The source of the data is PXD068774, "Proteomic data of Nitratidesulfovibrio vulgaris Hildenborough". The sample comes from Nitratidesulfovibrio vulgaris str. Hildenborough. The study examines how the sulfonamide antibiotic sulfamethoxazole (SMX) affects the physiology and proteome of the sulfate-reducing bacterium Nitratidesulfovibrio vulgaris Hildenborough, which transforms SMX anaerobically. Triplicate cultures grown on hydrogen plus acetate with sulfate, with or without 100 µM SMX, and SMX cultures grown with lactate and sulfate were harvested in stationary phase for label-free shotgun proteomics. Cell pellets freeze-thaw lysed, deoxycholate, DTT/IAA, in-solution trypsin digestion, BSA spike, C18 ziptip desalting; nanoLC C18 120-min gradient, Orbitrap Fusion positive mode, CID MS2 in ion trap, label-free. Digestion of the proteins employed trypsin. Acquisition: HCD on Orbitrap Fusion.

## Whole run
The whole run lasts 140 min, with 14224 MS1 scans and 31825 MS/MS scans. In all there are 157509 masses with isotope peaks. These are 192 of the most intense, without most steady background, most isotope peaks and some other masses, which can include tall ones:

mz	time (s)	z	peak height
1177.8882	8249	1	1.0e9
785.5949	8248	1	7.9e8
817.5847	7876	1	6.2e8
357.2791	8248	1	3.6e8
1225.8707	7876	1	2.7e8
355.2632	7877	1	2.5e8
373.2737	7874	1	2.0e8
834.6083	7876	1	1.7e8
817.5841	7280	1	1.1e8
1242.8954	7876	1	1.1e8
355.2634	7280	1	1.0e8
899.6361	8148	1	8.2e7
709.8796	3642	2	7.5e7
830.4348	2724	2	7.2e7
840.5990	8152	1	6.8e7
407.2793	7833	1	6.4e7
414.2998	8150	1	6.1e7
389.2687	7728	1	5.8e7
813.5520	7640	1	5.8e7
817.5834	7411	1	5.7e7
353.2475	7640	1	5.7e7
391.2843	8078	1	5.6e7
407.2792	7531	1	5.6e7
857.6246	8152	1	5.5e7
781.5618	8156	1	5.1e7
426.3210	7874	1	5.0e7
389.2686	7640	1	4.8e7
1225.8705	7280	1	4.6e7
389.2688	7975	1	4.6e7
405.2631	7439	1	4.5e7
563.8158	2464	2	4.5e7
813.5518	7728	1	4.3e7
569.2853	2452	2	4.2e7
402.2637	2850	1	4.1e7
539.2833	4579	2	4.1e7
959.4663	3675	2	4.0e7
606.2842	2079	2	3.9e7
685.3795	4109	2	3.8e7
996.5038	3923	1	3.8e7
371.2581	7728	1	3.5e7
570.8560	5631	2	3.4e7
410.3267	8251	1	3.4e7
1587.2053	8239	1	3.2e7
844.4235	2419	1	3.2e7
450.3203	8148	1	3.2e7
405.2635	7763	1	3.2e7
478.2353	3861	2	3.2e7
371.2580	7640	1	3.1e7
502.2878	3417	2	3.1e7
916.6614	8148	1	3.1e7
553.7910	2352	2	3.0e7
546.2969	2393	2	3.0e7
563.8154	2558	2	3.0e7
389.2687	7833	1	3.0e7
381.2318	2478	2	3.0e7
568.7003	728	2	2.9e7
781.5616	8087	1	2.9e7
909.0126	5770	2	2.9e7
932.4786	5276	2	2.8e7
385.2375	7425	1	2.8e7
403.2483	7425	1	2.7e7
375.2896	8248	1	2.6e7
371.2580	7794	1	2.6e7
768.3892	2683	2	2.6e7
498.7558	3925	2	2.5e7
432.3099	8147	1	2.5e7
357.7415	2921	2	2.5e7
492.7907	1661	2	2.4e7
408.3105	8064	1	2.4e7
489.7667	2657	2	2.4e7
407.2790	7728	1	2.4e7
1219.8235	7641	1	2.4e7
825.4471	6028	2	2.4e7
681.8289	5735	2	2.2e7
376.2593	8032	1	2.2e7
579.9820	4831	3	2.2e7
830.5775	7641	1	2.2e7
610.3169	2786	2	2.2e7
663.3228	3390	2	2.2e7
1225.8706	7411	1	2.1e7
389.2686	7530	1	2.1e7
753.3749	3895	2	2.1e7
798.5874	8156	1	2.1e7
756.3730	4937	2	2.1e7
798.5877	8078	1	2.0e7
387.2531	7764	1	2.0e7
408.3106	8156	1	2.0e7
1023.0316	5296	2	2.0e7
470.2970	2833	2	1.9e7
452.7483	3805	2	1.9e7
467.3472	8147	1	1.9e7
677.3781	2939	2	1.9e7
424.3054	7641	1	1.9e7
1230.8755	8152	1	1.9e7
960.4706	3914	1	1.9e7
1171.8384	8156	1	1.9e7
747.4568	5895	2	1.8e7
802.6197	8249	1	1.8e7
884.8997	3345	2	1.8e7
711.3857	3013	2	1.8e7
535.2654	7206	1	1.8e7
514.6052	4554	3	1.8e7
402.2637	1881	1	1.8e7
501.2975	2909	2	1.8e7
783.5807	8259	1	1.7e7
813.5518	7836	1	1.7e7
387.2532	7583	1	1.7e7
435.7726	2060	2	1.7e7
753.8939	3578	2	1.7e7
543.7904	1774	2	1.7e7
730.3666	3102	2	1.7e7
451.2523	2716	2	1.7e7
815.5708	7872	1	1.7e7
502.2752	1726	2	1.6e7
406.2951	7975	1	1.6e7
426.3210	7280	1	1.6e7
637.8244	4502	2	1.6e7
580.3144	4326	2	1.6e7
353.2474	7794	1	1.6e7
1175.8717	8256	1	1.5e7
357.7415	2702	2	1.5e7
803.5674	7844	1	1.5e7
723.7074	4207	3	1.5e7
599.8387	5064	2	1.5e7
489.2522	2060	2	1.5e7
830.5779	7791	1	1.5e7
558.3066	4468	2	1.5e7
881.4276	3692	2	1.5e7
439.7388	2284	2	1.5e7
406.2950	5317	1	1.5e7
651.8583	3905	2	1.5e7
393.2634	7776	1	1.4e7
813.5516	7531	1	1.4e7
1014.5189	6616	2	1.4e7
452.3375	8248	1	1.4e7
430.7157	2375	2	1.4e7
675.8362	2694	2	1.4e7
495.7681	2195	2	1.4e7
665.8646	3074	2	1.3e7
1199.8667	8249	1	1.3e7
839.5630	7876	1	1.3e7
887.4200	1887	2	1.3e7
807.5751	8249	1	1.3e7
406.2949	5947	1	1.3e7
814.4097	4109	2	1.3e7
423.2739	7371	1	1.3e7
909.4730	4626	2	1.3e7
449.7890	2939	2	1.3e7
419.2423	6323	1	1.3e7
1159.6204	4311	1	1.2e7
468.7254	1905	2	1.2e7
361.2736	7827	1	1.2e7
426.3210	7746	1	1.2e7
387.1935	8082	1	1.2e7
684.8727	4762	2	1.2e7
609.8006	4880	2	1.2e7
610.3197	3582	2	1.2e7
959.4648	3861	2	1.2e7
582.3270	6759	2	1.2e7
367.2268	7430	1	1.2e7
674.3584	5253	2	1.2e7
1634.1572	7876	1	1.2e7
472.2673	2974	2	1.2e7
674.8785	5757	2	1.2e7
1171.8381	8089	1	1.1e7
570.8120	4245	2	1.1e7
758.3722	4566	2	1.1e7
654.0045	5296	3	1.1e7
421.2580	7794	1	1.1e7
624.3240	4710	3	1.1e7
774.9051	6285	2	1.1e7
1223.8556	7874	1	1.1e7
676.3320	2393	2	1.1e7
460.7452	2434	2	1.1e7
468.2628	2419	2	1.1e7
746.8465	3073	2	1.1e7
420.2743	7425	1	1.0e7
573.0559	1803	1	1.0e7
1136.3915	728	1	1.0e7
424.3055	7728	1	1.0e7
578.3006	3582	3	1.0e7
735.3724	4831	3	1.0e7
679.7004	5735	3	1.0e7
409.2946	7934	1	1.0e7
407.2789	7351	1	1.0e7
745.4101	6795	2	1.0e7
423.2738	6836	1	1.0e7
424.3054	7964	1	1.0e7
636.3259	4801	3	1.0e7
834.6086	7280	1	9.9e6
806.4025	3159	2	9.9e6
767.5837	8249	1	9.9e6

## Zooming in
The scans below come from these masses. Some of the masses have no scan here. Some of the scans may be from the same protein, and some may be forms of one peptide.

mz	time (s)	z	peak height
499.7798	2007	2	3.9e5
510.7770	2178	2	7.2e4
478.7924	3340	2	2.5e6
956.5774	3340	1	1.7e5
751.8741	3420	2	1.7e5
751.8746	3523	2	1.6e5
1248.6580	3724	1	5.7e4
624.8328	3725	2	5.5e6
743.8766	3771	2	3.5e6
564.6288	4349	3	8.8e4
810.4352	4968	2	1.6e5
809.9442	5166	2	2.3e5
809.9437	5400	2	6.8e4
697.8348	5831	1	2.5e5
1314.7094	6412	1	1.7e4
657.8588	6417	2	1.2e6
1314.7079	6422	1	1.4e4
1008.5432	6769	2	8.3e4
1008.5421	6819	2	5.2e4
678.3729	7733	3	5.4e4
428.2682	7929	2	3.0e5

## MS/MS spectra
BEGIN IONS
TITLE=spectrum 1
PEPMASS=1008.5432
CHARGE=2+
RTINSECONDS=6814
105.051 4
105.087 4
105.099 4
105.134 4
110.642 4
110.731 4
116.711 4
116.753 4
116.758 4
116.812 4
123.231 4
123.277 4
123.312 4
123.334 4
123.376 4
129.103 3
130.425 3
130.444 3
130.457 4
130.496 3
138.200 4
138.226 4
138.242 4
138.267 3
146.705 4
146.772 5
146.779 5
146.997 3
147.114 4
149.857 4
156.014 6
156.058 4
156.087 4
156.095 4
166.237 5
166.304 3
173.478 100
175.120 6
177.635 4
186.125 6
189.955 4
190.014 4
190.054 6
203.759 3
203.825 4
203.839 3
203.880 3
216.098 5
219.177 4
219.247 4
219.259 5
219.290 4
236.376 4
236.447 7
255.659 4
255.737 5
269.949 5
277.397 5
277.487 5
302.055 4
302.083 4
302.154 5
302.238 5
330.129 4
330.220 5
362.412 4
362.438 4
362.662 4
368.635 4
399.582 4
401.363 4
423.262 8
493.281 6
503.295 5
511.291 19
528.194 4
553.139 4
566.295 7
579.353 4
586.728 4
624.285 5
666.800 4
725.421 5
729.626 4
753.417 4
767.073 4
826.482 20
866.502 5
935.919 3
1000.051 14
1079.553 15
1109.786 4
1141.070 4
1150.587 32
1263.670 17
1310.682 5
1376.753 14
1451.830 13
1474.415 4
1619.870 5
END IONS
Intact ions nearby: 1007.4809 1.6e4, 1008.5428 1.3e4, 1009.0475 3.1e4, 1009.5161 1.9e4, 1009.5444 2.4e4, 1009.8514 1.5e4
Peak annotations:
175.120,y1
493.281,b5-H2O
503.295,y5
511.291,b5
725.421,a7
753.417,b7
866.502,b8
1079.553,y10
1150.587,y11
1263.670,y12
1376.753,y13
Peptide: [-17.0265]-QTGKLELIASENFVSAAVR
Confidence: 0.90
Source protein: Serine hydroxymethyltransferase (glyA, Q72CT0)

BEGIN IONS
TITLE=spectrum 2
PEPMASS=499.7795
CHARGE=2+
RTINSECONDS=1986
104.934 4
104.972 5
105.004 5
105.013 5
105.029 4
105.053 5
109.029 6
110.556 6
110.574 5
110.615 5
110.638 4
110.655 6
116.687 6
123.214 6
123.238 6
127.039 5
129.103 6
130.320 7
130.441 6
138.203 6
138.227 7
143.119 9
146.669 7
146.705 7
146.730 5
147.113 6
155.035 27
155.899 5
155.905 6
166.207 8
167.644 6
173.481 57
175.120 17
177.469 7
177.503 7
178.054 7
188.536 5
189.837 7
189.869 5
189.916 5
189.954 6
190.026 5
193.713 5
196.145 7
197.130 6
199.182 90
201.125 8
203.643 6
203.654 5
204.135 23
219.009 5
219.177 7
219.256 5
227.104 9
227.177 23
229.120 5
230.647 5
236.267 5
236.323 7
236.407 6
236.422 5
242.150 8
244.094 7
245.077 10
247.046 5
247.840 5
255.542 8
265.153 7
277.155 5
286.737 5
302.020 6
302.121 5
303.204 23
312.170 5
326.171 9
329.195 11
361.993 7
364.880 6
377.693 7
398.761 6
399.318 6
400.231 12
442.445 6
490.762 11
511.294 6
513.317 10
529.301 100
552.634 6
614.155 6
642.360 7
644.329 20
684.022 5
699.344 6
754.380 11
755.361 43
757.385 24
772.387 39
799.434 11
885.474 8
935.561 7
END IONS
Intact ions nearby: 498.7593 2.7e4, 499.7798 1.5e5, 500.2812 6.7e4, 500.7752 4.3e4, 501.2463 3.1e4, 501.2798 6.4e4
Peak annotations:
129.103,y1-H2O
147.113,y1
199.182,a2
204.135,y2
227.177,b2
265.153,y5++
303.204,y3
326.171,internal-PEV
377.693,y7-H2O++
511.294,y5-H2O
529.301,y5
644.329,y6
754.380,y7-H2O
755.361,y7-NH3
772.387,y7
885.474,y8
Peptide: LLQDPEVGK
Confidence: 0.99
Source protein: Serine hydroxymethyltransferase (glyA, Q72CT0)

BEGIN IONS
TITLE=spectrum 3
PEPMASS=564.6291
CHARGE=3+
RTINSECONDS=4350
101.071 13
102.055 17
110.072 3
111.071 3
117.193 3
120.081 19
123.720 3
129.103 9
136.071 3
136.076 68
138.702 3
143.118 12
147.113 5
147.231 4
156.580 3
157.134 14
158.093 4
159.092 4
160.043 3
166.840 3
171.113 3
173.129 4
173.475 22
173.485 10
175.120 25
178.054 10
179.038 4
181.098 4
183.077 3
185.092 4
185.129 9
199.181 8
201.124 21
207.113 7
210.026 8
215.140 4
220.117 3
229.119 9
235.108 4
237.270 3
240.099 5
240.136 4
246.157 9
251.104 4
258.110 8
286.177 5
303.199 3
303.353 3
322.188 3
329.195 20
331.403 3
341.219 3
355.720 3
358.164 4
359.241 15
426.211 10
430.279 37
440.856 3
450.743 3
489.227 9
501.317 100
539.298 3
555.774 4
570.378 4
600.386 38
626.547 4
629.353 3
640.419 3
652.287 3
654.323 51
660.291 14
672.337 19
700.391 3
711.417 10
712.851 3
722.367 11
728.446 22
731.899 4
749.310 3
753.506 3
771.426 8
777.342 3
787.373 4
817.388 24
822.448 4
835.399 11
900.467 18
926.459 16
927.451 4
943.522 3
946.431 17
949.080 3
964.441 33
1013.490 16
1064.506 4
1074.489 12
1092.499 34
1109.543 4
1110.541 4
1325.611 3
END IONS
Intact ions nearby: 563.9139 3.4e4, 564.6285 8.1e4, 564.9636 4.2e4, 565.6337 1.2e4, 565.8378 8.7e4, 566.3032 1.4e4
Peak annotations:
101.071,imm Q
102.055,a1
136.076,imm Y
143.118,internal-VA-CO
157.134,internal-AL-CO
158.093,y1-NH3
171.113,internal-VA
175.120,y1
185.129,internal-AL
201.124,internal-ID-CO
229.119,internal-ID
240.099,internal-EQ-H2O
246.157,y2
258.110,internal-EQ
359.241,y3
426.211,b4-H2O
430.279,y4
501.317,y5
539.298,b5-H2O
600.386,y6
654.323,b6-H2O
672.337,b6
711.417,y7-NH3
728.446,y7
817.388,b7-H2O
835.399,b7
946.431,b8-H2O
964.441,b8
1064.506,a9
1074.489,b9-H2O
1092.499,b9
Peptide: ETGRIDYEQVAALAR
Confidence: 0.99
Source protein: Serine hydroxymethyltransferase (glyA, Q72CT0)

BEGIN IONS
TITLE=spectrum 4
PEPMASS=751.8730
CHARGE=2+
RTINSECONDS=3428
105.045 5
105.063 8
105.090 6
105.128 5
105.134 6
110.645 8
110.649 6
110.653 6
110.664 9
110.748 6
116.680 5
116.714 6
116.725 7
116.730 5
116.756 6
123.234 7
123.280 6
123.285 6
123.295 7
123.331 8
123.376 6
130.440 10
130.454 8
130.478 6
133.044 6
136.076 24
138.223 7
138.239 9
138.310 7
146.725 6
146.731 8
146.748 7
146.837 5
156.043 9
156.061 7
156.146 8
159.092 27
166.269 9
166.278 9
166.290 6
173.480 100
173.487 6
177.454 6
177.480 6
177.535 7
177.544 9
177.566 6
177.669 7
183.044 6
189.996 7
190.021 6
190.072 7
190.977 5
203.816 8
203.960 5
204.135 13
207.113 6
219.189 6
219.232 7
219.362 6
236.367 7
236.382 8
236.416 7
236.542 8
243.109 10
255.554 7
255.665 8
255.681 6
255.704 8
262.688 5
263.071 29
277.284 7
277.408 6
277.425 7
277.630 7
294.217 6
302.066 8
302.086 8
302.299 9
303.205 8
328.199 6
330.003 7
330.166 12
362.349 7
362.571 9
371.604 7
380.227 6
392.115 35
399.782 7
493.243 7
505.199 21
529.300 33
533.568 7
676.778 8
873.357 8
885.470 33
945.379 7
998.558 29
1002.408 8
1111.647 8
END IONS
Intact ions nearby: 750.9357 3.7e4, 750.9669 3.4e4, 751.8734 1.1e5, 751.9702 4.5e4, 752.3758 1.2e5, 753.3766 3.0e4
Compared with scan 2, the neutral mass is about 504.19 Da heavier. The peaks in common include that scan's y2, y3, y5 and y8.
Peak annotations:
204.135,y2
263.071,b2
303.205,y3
392.115,b3
505.199,b4
529.300,y5
885.470,y8
998.558,y9
1111.647,y10
Peptide: M[+15.9949]DELLLQDPEVGK
Confidence: 0.99
Source protein: Serine hydroxymethyltransferase (glyA, Q72CT0)

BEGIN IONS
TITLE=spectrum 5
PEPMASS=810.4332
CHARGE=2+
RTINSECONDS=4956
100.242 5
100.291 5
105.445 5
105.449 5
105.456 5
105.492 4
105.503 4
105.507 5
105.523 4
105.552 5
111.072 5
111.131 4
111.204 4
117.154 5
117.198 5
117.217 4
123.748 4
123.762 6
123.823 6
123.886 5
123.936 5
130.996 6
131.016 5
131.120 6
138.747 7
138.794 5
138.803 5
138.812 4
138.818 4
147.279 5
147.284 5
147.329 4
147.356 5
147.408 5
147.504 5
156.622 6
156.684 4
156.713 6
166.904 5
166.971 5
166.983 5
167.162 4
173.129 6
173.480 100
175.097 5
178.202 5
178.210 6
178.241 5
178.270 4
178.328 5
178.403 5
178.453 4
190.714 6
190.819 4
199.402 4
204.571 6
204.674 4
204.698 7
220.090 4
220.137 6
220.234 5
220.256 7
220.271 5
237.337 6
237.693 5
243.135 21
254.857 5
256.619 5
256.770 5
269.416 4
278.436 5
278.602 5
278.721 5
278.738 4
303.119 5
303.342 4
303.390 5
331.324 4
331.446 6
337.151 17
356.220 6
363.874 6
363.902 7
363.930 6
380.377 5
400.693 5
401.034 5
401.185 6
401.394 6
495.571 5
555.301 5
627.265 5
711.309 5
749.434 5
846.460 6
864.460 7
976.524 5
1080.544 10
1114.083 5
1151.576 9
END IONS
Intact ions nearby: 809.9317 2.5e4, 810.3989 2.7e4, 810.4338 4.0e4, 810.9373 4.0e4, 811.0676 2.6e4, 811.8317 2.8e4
Peak annotations:
243.135,b2
356.220,b3
749.434,y7
864.460,y8
1080.544,y10
1151.576,y11
Peptide: LELIASEN[+0.9840]FVSAAVR
Confidence: 0.65
Source protein: Serine hydroxymethyltransferase (glyA, Q72CT0), if the peptide is right

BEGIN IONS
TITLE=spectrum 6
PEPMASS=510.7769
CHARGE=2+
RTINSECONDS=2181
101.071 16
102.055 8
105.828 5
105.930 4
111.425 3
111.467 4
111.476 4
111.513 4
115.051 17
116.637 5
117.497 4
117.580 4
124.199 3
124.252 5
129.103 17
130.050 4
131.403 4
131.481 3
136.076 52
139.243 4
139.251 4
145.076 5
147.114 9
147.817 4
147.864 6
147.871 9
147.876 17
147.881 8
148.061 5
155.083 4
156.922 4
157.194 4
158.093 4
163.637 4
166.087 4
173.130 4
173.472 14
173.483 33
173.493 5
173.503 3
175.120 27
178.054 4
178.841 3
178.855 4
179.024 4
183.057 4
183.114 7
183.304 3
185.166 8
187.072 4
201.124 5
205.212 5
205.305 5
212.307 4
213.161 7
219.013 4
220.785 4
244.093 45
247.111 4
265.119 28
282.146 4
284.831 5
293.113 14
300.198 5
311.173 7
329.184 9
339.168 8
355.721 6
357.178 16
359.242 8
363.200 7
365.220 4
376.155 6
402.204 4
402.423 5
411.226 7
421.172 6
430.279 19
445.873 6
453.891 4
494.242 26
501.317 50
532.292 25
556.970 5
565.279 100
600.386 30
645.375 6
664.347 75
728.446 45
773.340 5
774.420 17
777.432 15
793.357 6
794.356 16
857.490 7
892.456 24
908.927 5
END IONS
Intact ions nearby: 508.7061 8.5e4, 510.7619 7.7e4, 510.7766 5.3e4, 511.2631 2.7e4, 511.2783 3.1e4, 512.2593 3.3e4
Compared with scan 3, the neutral mass is about 671.33 Da lighter. Shared peaks include scan 3's y1, y3, y4, y5, y6 and y7. Moved by the same mass: that scan's b8 to 293.113 (b2 here), b9 to 421.172 (b3 here).
Peak annotations:
101.071,imm Q
102.055,imm E
136.076,imm Y
158.093,y1-NH3
175.120,y1
265.119,a2
293.113,b2
339.168,internal-EQV-H2O
357.178,internal-EQV
359.242,y3
421.172,b3
430.279,y4
501.317,y5
600.386,y6
728.446,y7
857.490,y8
Peptide: YEQVAALAR
Confidence: 0.99
Source protein: Serine hydroxymethyltransferase (glyA, Q72CT0)

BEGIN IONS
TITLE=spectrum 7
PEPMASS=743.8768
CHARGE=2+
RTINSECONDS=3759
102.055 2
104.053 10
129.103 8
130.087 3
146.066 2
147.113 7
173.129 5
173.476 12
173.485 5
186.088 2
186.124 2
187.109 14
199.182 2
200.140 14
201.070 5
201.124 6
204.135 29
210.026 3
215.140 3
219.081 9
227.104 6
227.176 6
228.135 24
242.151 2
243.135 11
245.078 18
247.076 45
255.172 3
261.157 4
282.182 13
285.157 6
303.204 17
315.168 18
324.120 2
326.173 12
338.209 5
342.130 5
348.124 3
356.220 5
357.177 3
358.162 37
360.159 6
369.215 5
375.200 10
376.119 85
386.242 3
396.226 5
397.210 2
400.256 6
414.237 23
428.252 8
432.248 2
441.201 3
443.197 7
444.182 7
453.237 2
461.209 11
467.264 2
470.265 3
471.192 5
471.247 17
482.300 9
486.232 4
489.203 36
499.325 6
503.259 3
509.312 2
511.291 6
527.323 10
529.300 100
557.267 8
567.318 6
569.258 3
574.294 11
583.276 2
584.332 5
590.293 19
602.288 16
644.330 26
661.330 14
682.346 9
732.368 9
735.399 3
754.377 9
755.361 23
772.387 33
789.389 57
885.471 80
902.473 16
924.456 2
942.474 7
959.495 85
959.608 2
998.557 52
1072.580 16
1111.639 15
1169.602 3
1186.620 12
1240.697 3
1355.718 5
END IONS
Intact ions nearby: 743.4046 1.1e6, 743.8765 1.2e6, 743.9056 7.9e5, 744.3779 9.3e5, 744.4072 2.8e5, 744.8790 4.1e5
Relative to scan 4, this peptide measures about 15.99 Da lighter. The peaks in common include scan 4's y2, y3, y5, y8, y9 and y10. Shifted by that mass: that scan's b2 to 247.076, b3 to 376.119, b4 to 489.203.
Peak annotations:
102.055,imm E
104.053,imm M
129.103,y1-H2O
130.087,y1-NH3
147.113,y1
186.124,y2-H2O
187.109,y2-NH3
199.182,internal-LL-CO
204.135,y2
215.140,internal-EL-CO
219.081,a2
227.104,internal-PE
227.176,internal-LL
242.151,internal-LQ
243.135,internal-EL
245.078,internal-DE
247.076,b2
303.204,y3
324.120,internal-DPE-H2O
326.173,internal-PEV
338.209,internal-ELL-H2O
342.130,internal-DPE
348.124,a3
356.220,internal-ELL
357.177,internal-LQD
358.162,internal-DEL
376.119,b3
414.237,y4-H2O
432.248,y4
441.201,internal-DPEV
461.209,a4
470.265,internal-LLQD
471.192,b4-H2O
471.247,internal-DELL
489.203,b4
511.291,y5-H2O
529.300,y5
574.294,a5
602.288,b5
644.330,y6
754.377,y7-H2O
755.361,y7-NH3
772.387,y7
885.471,y8
998.557,y9
1111.639,y10
1355.718,y12
Peptide: MDELLLQDPEVGK
Confidence: 0.99
Source protein: Serine hydroxymethyltransferase (glyA, Q72CT0)
Likely interfering peptide: VSLNIGLGAASQNNK, charge 2, m/z 743.40; its peaks: y2 261.157, y3 375.200, y4 503.259, b5 527.323, y5 590.293, y6 661.330, y7 732.368, y8 789.389, y9 902.473, y10 959.495, y11 1072.580, y12 1186.620

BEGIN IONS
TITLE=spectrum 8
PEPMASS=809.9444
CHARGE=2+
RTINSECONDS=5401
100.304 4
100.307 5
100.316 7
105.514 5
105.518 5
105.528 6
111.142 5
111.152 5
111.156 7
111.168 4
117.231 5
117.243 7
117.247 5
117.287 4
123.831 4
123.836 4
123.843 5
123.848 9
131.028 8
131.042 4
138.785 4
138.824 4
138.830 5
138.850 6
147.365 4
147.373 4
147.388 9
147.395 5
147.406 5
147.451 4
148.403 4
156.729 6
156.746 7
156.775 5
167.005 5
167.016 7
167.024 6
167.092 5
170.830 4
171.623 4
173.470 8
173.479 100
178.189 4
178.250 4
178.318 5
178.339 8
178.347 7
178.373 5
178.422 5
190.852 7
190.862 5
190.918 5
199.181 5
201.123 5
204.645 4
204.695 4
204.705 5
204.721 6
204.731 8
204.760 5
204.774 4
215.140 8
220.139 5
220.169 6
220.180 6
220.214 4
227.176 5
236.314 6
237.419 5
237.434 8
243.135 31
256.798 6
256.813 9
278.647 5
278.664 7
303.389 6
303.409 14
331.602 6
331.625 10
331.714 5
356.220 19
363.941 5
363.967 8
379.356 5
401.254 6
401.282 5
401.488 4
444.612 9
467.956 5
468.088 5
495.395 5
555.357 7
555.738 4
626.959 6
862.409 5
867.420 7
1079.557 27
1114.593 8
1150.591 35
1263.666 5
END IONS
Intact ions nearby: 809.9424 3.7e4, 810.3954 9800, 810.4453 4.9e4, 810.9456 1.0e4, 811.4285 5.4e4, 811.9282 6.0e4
Relative to scan 1, this peptide measures about 397.20 Da lighter. Recurring here: scan 1's y10, y11 and y12. Moved by the same mass: that scan's b7 to 356.220 (b3 here).
Peak annotations:
215.140,a2
243.135,b2
356.220,b3
1079.557,y10
1150.591,y11
1263.666,y12
Peptide: LELIASENFVSAAVR
Confidence: 0.90
Source protein: Serine hydroxymethyltransferase (glyA, Q72CT0)

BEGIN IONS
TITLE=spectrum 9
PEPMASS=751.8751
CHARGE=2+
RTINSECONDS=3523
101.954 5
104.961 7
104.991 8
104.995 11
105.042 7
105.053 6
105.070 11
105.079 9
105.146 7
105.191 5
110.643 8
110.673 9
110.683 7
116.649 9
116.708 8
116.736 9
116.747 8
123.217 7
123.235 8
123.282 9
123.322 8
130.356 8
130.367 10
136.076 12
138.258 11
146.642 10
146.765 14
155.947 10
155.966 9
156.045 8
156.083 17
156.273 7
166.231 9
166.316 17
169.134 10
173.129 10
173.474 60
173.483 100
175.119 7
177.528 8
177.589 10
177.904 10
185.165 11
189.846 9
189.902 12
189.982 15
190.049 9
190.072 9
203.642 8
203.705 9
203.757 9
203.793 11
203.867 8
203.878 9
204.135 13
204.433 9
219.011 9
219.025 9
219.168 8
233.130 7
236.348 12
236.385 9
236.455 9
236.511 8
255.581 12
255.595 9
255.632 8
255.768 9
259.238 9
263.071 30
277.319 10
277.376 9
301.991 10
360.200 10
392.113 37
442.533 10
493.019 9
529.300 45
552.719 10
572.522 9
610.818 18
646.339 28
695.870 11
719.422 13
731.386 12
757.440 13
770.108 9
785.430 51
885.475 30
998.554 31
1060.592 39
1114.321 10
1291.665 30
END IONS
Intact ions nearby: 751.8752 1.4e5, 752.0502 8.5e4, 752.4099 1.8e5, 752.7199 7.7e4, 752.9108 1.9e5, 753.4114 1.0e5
The same precursor as scan 4, but 2 min later. The peaks in common include scan 4's b2, b3, y2, y5, y8 and y9.
Peak annotations:
204.135,y2
263.071,b2
392.113,b3
529.300,y5
885.475,y8
998.554,y9
Peptide: M[+15.9949]DELLLQDPEVGK
Confidence: 0.90
Source protein: Serine hydroxymethyltransferase (glyA, Q72CT0)

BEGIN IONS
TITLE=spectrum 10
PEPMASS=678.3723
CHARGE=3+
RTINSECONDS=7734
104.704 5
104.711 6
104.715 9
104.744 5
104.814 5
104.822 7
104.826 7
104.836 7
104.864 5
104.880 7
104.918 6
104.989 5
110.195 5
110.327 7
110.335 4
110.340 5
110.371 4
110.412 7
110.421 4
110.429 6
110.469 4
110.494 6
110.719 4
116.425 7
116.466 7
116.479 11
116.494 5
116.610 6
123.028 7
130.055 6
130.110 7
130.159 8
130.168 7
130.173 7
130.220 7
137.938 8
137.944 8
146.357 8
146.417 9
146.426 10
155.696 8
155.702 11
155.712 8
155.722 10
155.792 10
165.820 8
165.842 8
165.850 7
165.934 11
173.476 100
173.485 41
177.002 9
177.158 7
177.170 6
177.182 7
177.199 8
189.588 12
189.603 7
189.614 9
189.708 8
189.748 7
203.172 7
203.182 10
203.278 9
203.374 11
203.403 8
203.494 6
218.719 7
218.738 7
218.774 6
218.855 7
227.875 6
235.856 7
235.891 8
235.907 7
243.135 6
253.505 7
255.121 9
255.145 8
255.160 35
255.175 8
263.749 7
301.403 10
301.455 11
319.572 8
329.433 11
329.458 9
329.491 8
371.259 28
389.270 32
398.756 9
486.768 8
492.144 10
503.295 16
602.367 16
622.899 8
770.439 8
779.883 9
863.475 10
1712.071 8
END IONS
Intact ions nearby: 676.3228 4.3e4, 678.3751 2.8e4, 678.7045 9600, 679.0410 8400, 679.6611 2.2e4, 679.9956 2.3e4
Peak annotations:
503.295,y5
602.367,y6
770.439,b7
863.475,y8
Peptide: QTGKLELIASENFVSAAVR
Confidence: 0.60
Source protein: Serine hydroxymethyltransferase (glyA, Q72CT0), if the peptide is right

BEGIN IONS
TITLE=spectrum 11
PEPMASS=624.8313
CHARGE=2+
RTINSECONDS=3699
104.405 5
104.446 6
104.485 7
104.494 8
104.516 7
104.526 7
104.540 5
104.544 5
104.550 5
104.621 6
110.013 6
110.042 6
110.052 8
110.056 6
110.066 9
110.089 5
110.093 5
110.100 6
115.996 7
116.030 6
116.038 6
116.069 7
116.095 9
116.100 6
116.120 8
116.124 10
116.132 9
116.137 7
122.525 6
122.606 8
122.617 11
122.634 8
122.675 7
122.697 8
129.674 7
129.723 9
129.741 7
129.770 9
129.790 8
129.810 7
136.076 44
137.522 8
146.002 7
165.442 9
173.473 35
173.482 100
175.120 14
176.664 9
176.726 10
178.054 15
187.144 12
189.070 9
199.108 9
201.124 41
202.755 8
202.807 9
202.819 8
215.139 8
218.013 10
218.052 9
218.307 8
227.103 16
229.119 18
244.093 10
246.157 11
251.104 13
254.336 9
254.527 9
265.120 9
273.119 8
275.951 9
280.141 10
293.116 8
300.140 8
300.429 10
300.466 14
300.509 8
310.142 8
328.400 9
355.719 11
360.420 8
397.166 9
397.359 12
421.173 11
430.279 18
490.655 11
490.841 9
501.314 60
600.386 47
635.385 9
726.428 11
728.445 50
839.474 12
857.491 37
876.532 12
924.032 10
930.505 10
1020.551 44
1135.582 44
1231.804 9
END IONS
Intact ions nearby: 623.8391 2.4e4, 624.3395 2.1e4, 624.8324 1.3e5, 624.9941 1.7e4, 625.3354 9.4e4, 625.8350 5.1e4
Against scan 6, the neutral mass is about 228.11 Da heavier. Recurring here: that scan's y1, y4, y5, y6, y7 and y8.
Peak annotations:
136.076,imm Y
175.120,y1
201.124,a2
229.119,b2
246.157,y2
421.173,internal-YEQ
430.279,y4
501.314,y5
600.386,y6
728.445,y7
839.474,y8-H2O
857.491,y8
1020.551,y9
1135.582,y10
Peptide: IDYEQVAALAR
Confidence: 0.99
Source protein: Serine hydroxymethyltransferase (glyA, Q72CT0)

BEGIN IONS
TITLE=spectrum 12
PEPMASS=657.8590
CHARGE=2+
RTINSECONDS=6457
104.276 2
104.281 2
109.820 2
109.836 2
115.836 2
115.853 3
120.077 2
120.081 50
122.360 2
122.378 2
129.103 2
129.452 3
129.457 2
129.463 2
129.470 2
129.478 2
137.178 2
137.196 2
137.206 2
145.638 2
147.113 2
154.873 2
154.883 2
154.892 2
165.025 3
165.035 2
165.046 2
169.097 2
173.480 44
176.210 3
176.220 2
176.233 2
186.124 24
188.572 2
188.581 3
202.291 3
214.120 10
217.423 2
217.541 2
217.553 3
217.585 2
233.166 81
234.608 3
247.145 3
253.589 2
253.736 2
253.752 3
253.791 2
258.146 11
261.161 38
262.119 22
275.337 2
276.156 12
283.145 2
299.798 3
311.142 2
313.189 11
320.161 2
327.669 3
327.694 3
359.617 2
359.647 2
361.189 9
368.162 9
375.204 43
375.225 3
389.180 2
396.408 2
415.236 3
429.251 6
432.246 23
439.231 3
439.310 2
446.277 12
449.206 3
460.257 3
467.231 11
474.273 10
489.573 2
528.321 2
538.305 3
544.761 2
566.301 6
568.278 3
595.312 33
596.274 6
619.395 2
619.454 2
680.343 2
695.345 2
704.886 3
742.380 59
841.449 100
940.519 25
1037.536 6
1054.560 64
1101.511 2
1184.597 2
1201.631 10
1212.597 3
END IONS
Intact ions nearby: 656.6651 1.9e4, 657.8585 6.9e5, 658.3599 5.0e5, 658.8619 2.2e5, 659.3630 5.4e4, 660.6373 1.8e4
Peak annotations:
120.081,imm F
129.103,y1-H2O
147.113,y1
186.124,internal-NV-CO
214.120,internal-NV
233.166,a2
247.145,internal-VF
258.146,y2-H2O
261.161,b2
262.119,internal-FN
276.156,y2
283.145,internal-FY-CO
311.142,internal-FY
313.189,internal-NVV
320.161,internal-YGV
361.189,internal-FNV
368.162,internal-FYG
375.204,b3
375.225,y3
432.246,y4
446.277,a4
449.206,internal-YGVE
460.257,internal-FNVV
467.231,internal-VFYG
474.273,b4
595.312,y5
742.380,y6
841.449,y7
940.519,y8
1037.536,y9-NH3
1054.560,y9
1184.597,y10-NH3
1201.631,y10
Peptide: LFNVVFYGVEK
Confidence: 0.99
Source protein: Serine hydroxymethyltransferase (glyA, Q72CT0)

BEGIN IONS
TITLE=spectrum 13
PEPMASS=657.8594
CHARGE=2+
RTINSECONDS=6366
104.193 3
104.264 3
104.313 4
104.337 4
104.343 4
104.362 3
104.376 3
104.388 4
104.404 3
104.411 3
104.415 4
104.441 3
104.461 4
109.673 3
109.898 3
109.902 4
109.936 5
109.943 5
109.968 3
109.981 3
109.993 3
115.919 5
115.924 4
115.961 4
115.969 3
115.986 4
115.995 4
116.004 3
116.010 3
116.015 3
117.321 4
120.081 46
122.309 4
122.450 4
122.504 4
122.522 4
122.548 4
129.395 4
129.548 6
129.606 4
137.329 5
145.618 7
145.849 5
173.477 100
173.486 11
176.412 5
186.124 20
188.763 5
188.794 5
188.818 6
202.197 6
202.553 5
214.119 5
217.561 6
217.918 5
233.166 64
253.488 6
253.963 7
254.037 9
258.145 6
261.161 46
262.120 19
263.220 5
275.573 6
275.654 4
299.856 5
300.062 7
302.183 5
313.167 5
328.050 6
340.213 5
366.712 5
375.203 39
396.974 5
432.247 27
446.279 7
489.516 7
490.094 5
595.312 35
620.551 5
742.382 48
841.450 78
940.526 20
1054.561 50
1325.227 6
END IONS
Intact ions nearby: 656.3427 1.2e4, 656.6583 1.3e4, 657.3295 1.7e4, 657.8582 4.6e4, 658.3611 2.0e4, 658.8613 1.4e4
Same precursor as scan 12, but 2 min earlier. Recurring here: scan 12's b2, b3, y4, y5, y6, y7, y8 and y9.
Peak annotations:
120.081,imm F
186.124,internal-NV-CO
214.119,internal-NV
233.166,a2
258.145,y2-H2O
261.161,b2
262.120,internal-FN
375.203,b3
432.247,y4
595.312,y5
742.382,y6
841.450,y7
940.526,y8
1054.561,y9
Peptide: LFNVVFYGVEK
Confidence: 0.99
Source protein: Serine hydroxymethyltransferase (glyA, Q72CT0)

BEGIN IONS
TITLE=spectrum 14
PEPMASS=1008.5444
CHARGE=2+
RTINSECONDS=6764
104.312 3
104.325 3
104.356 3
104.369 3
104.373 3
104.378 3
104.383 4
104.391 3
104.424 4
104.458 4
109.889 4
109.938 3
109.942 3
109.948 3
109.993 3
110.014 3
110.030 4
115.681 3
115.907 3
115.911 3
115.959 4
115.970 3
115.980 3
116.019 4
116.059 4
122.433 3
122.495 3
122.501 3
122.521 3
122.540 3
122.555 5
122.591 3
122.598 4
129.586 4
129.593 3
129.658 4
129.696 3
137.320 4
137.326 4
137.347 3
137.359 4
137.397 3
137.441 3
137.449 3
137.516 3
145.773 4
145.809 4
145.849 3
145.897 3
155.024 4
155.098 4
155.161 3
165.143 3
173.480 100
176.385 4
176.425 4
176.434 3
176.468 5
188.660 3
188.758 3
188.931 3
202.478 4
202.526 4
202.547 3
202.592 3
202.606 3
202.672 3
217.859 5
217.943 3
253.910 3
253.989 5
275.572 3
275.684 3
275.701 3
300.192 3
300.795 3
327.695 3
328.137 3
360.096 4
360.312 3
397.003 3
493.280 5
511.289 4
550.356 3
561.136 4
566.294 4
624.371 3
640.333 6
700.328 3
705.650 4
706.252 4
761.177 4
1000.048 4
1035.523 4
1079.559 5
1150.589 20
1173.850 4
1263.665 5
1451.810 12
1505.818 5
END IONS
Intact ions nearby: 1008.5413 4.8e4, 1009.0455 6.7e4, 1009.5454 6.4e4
The same precursor as scan 1. Recurring here: scan 1's b5, y10, y11 and y12.
Peak annotations:
493.280,b5-H2O
511.289,b5
640.333,b6
1000.048,prec-NH3++
1079.559,y10
1150.589,y11
1263.665,y12
1505.818,y14
Peptide: [-17.0265]-QTGKLELIASENFVSAAVR
Confidence: 0.90
Source protein: Serine hydroxymethyltransferase (glyA, Q72CT0)

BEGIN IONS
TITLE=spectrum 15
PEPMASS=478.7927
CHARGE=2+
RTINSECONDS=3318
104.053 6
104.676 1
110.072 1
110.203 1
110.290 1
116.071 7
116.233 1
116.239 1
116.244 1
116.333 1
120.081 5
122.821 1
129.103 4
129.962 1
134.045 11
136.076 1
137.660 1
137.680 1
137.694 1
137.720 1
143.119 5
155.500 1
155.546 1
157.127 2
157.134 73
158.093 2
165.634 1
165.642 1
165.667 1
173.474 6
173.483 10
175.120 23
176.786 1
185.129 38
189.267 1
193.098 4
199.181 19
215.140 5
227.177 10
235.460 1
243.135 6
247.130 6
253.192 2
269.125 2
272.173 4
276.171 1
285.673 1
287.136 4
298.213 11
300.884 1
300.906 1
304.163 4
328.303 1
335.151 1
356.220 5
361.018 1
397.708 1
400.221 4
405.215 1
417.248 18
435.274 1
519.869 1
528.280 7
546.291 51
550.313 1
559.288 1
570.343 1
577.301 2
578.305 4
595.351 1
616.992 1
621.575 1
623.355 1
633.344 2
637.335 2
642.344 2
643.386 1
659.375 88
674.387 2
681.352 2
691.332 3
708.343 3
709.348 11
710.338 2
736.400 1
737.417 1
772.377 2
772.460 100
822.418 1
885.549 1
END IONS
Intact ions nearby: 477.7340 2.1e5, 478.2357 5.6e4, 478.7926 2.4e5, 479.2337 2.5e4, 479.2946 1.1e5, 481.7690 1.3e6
Peak annotations:
157.134,a2
158.093,y1-NH3
175.120,y1
185.129,b2
199.181,internal-II-CO
215.140,internal-LE-CO
227.177,internal-II
243.135,internal-LE
287.136,y2-NH3
298.213,b3
304.163,y2
356.220,internal-ILE
400.221,y3-NH3
417.248,y3
528.280,y4-H2O
546.291,y4
642.344,y5-NH3
659.375,y5
772.460,y6
885.549,y7
Peptide: AIILEIER
Confidence: 0.99
Source protein: Serine hydroxymethyltransferase (glyA, Q72CT0)

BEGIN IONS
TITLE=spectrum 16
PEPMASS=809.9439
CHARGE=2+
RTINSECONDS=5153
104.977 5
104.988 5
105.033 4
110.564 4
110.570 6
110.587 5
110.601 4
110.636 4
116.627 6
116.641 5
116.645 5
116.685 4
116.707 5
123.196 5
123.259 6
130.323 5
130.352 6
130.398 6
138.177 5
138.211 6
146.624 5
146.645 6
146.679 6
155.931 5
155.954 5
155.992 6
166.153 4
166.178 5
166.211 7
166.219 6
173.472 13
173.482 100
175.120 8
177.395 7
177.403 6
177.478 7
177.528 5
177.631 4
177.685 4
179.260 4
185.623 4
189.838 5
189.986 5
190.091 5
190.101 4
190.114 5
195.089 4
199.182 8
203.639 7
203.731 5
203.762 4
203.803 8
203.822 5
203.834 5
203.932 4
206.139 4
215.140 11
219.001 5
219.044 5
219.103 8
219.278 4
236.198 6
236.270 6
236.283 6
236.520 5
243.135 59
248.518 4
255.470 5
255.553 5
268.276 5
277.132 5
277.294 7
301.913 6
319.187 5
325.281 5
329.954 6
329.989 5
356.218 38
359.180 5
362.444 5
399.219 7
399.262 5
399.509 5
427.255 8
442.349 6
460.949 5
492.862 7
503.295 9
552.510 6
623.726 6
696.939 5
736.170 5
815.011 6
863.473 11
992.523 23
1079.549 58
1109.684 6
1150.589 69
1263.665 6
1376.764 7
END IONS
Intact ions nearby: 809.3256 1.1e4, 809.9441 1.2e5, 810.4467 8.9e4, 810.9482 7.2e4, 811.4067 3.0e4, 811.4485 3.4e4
The same precursor as scan 8, but 4 min earlier. The peaks in common include that scan's b2, b3, y10, y11 and y12.
Peak annotations:
175.120,y1
215.140,a2
243.135,b2
356.218,b3
427.255,internal-ELIA
503.295,y5
863.473,y8
992.523,y9
1079.549,y10
1150.589,y11
1263.665,y12
1376.764,y13
Peptide: LELIASENFVSAAVR
Confidence: 0.99
Source protein: Serine hydroxymethyltransferase (glyA, Q72CT0)

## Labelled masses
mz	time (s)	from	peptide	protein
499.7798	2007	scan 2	LLQDPEVGK	glyA
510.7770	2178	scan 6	YEQVAALAR	glyA
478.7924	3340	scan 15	AIILEIER	glyA
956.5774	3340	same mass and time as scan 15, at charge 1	AIILEIER	glyA
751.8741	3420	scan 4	M[+15.9949]DELLLQDPEVGK	glyA
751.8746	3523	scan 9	M[+15.9949]DELLLQDPEVGK	glyA
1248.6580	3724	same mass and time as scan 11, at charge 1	IDYEQVAALAR	glyA
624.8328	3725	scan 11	IDYEQVAALAR	glyA
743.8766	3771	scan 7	MDELLLQDPEVGK	glyA
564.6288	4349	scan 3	ETGRIDYEQVAALAR	glyA
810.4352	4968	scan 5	LELIASEN[+0.9840]FVSAAVR (uncertain)	glyA, if the peptide is right
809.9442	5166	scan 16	LELIASENFVSAAVR	glyA
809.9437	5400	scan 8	LELIASENFVSAAVR	glyA
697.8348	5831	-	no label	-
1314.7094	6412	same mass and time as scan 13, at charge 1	LFNVVFYGVEK	glyA
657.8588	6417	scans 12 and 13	LFNVVFYGVEK	glyA
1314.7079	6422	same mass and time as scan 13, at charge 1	LFNVVFYGVEK	glyA
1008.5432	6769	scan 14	[-17.0265]-QTGKLELIASENFVSAAVR	glyA
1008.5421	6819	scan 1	[-17.0265]-QTGKLELIASENFVSAAVR	glyA
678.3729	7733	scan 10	QTGKLELIASENFVSAAVR (uncertain)	glyA, if the peptide is right
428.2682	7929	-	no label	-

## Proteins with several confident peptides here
- Scans 1, 2, 3, 4, 6, 7, 8, 9, 11, 12, 13, 14, 15 and 16: 9 peptides of Serine hydroxymethyltransferase (glyA, Q72CT0). These scans cover residues 1-40 and 135-160 of its 412 residues. Scans 5 and 10 may belong here too.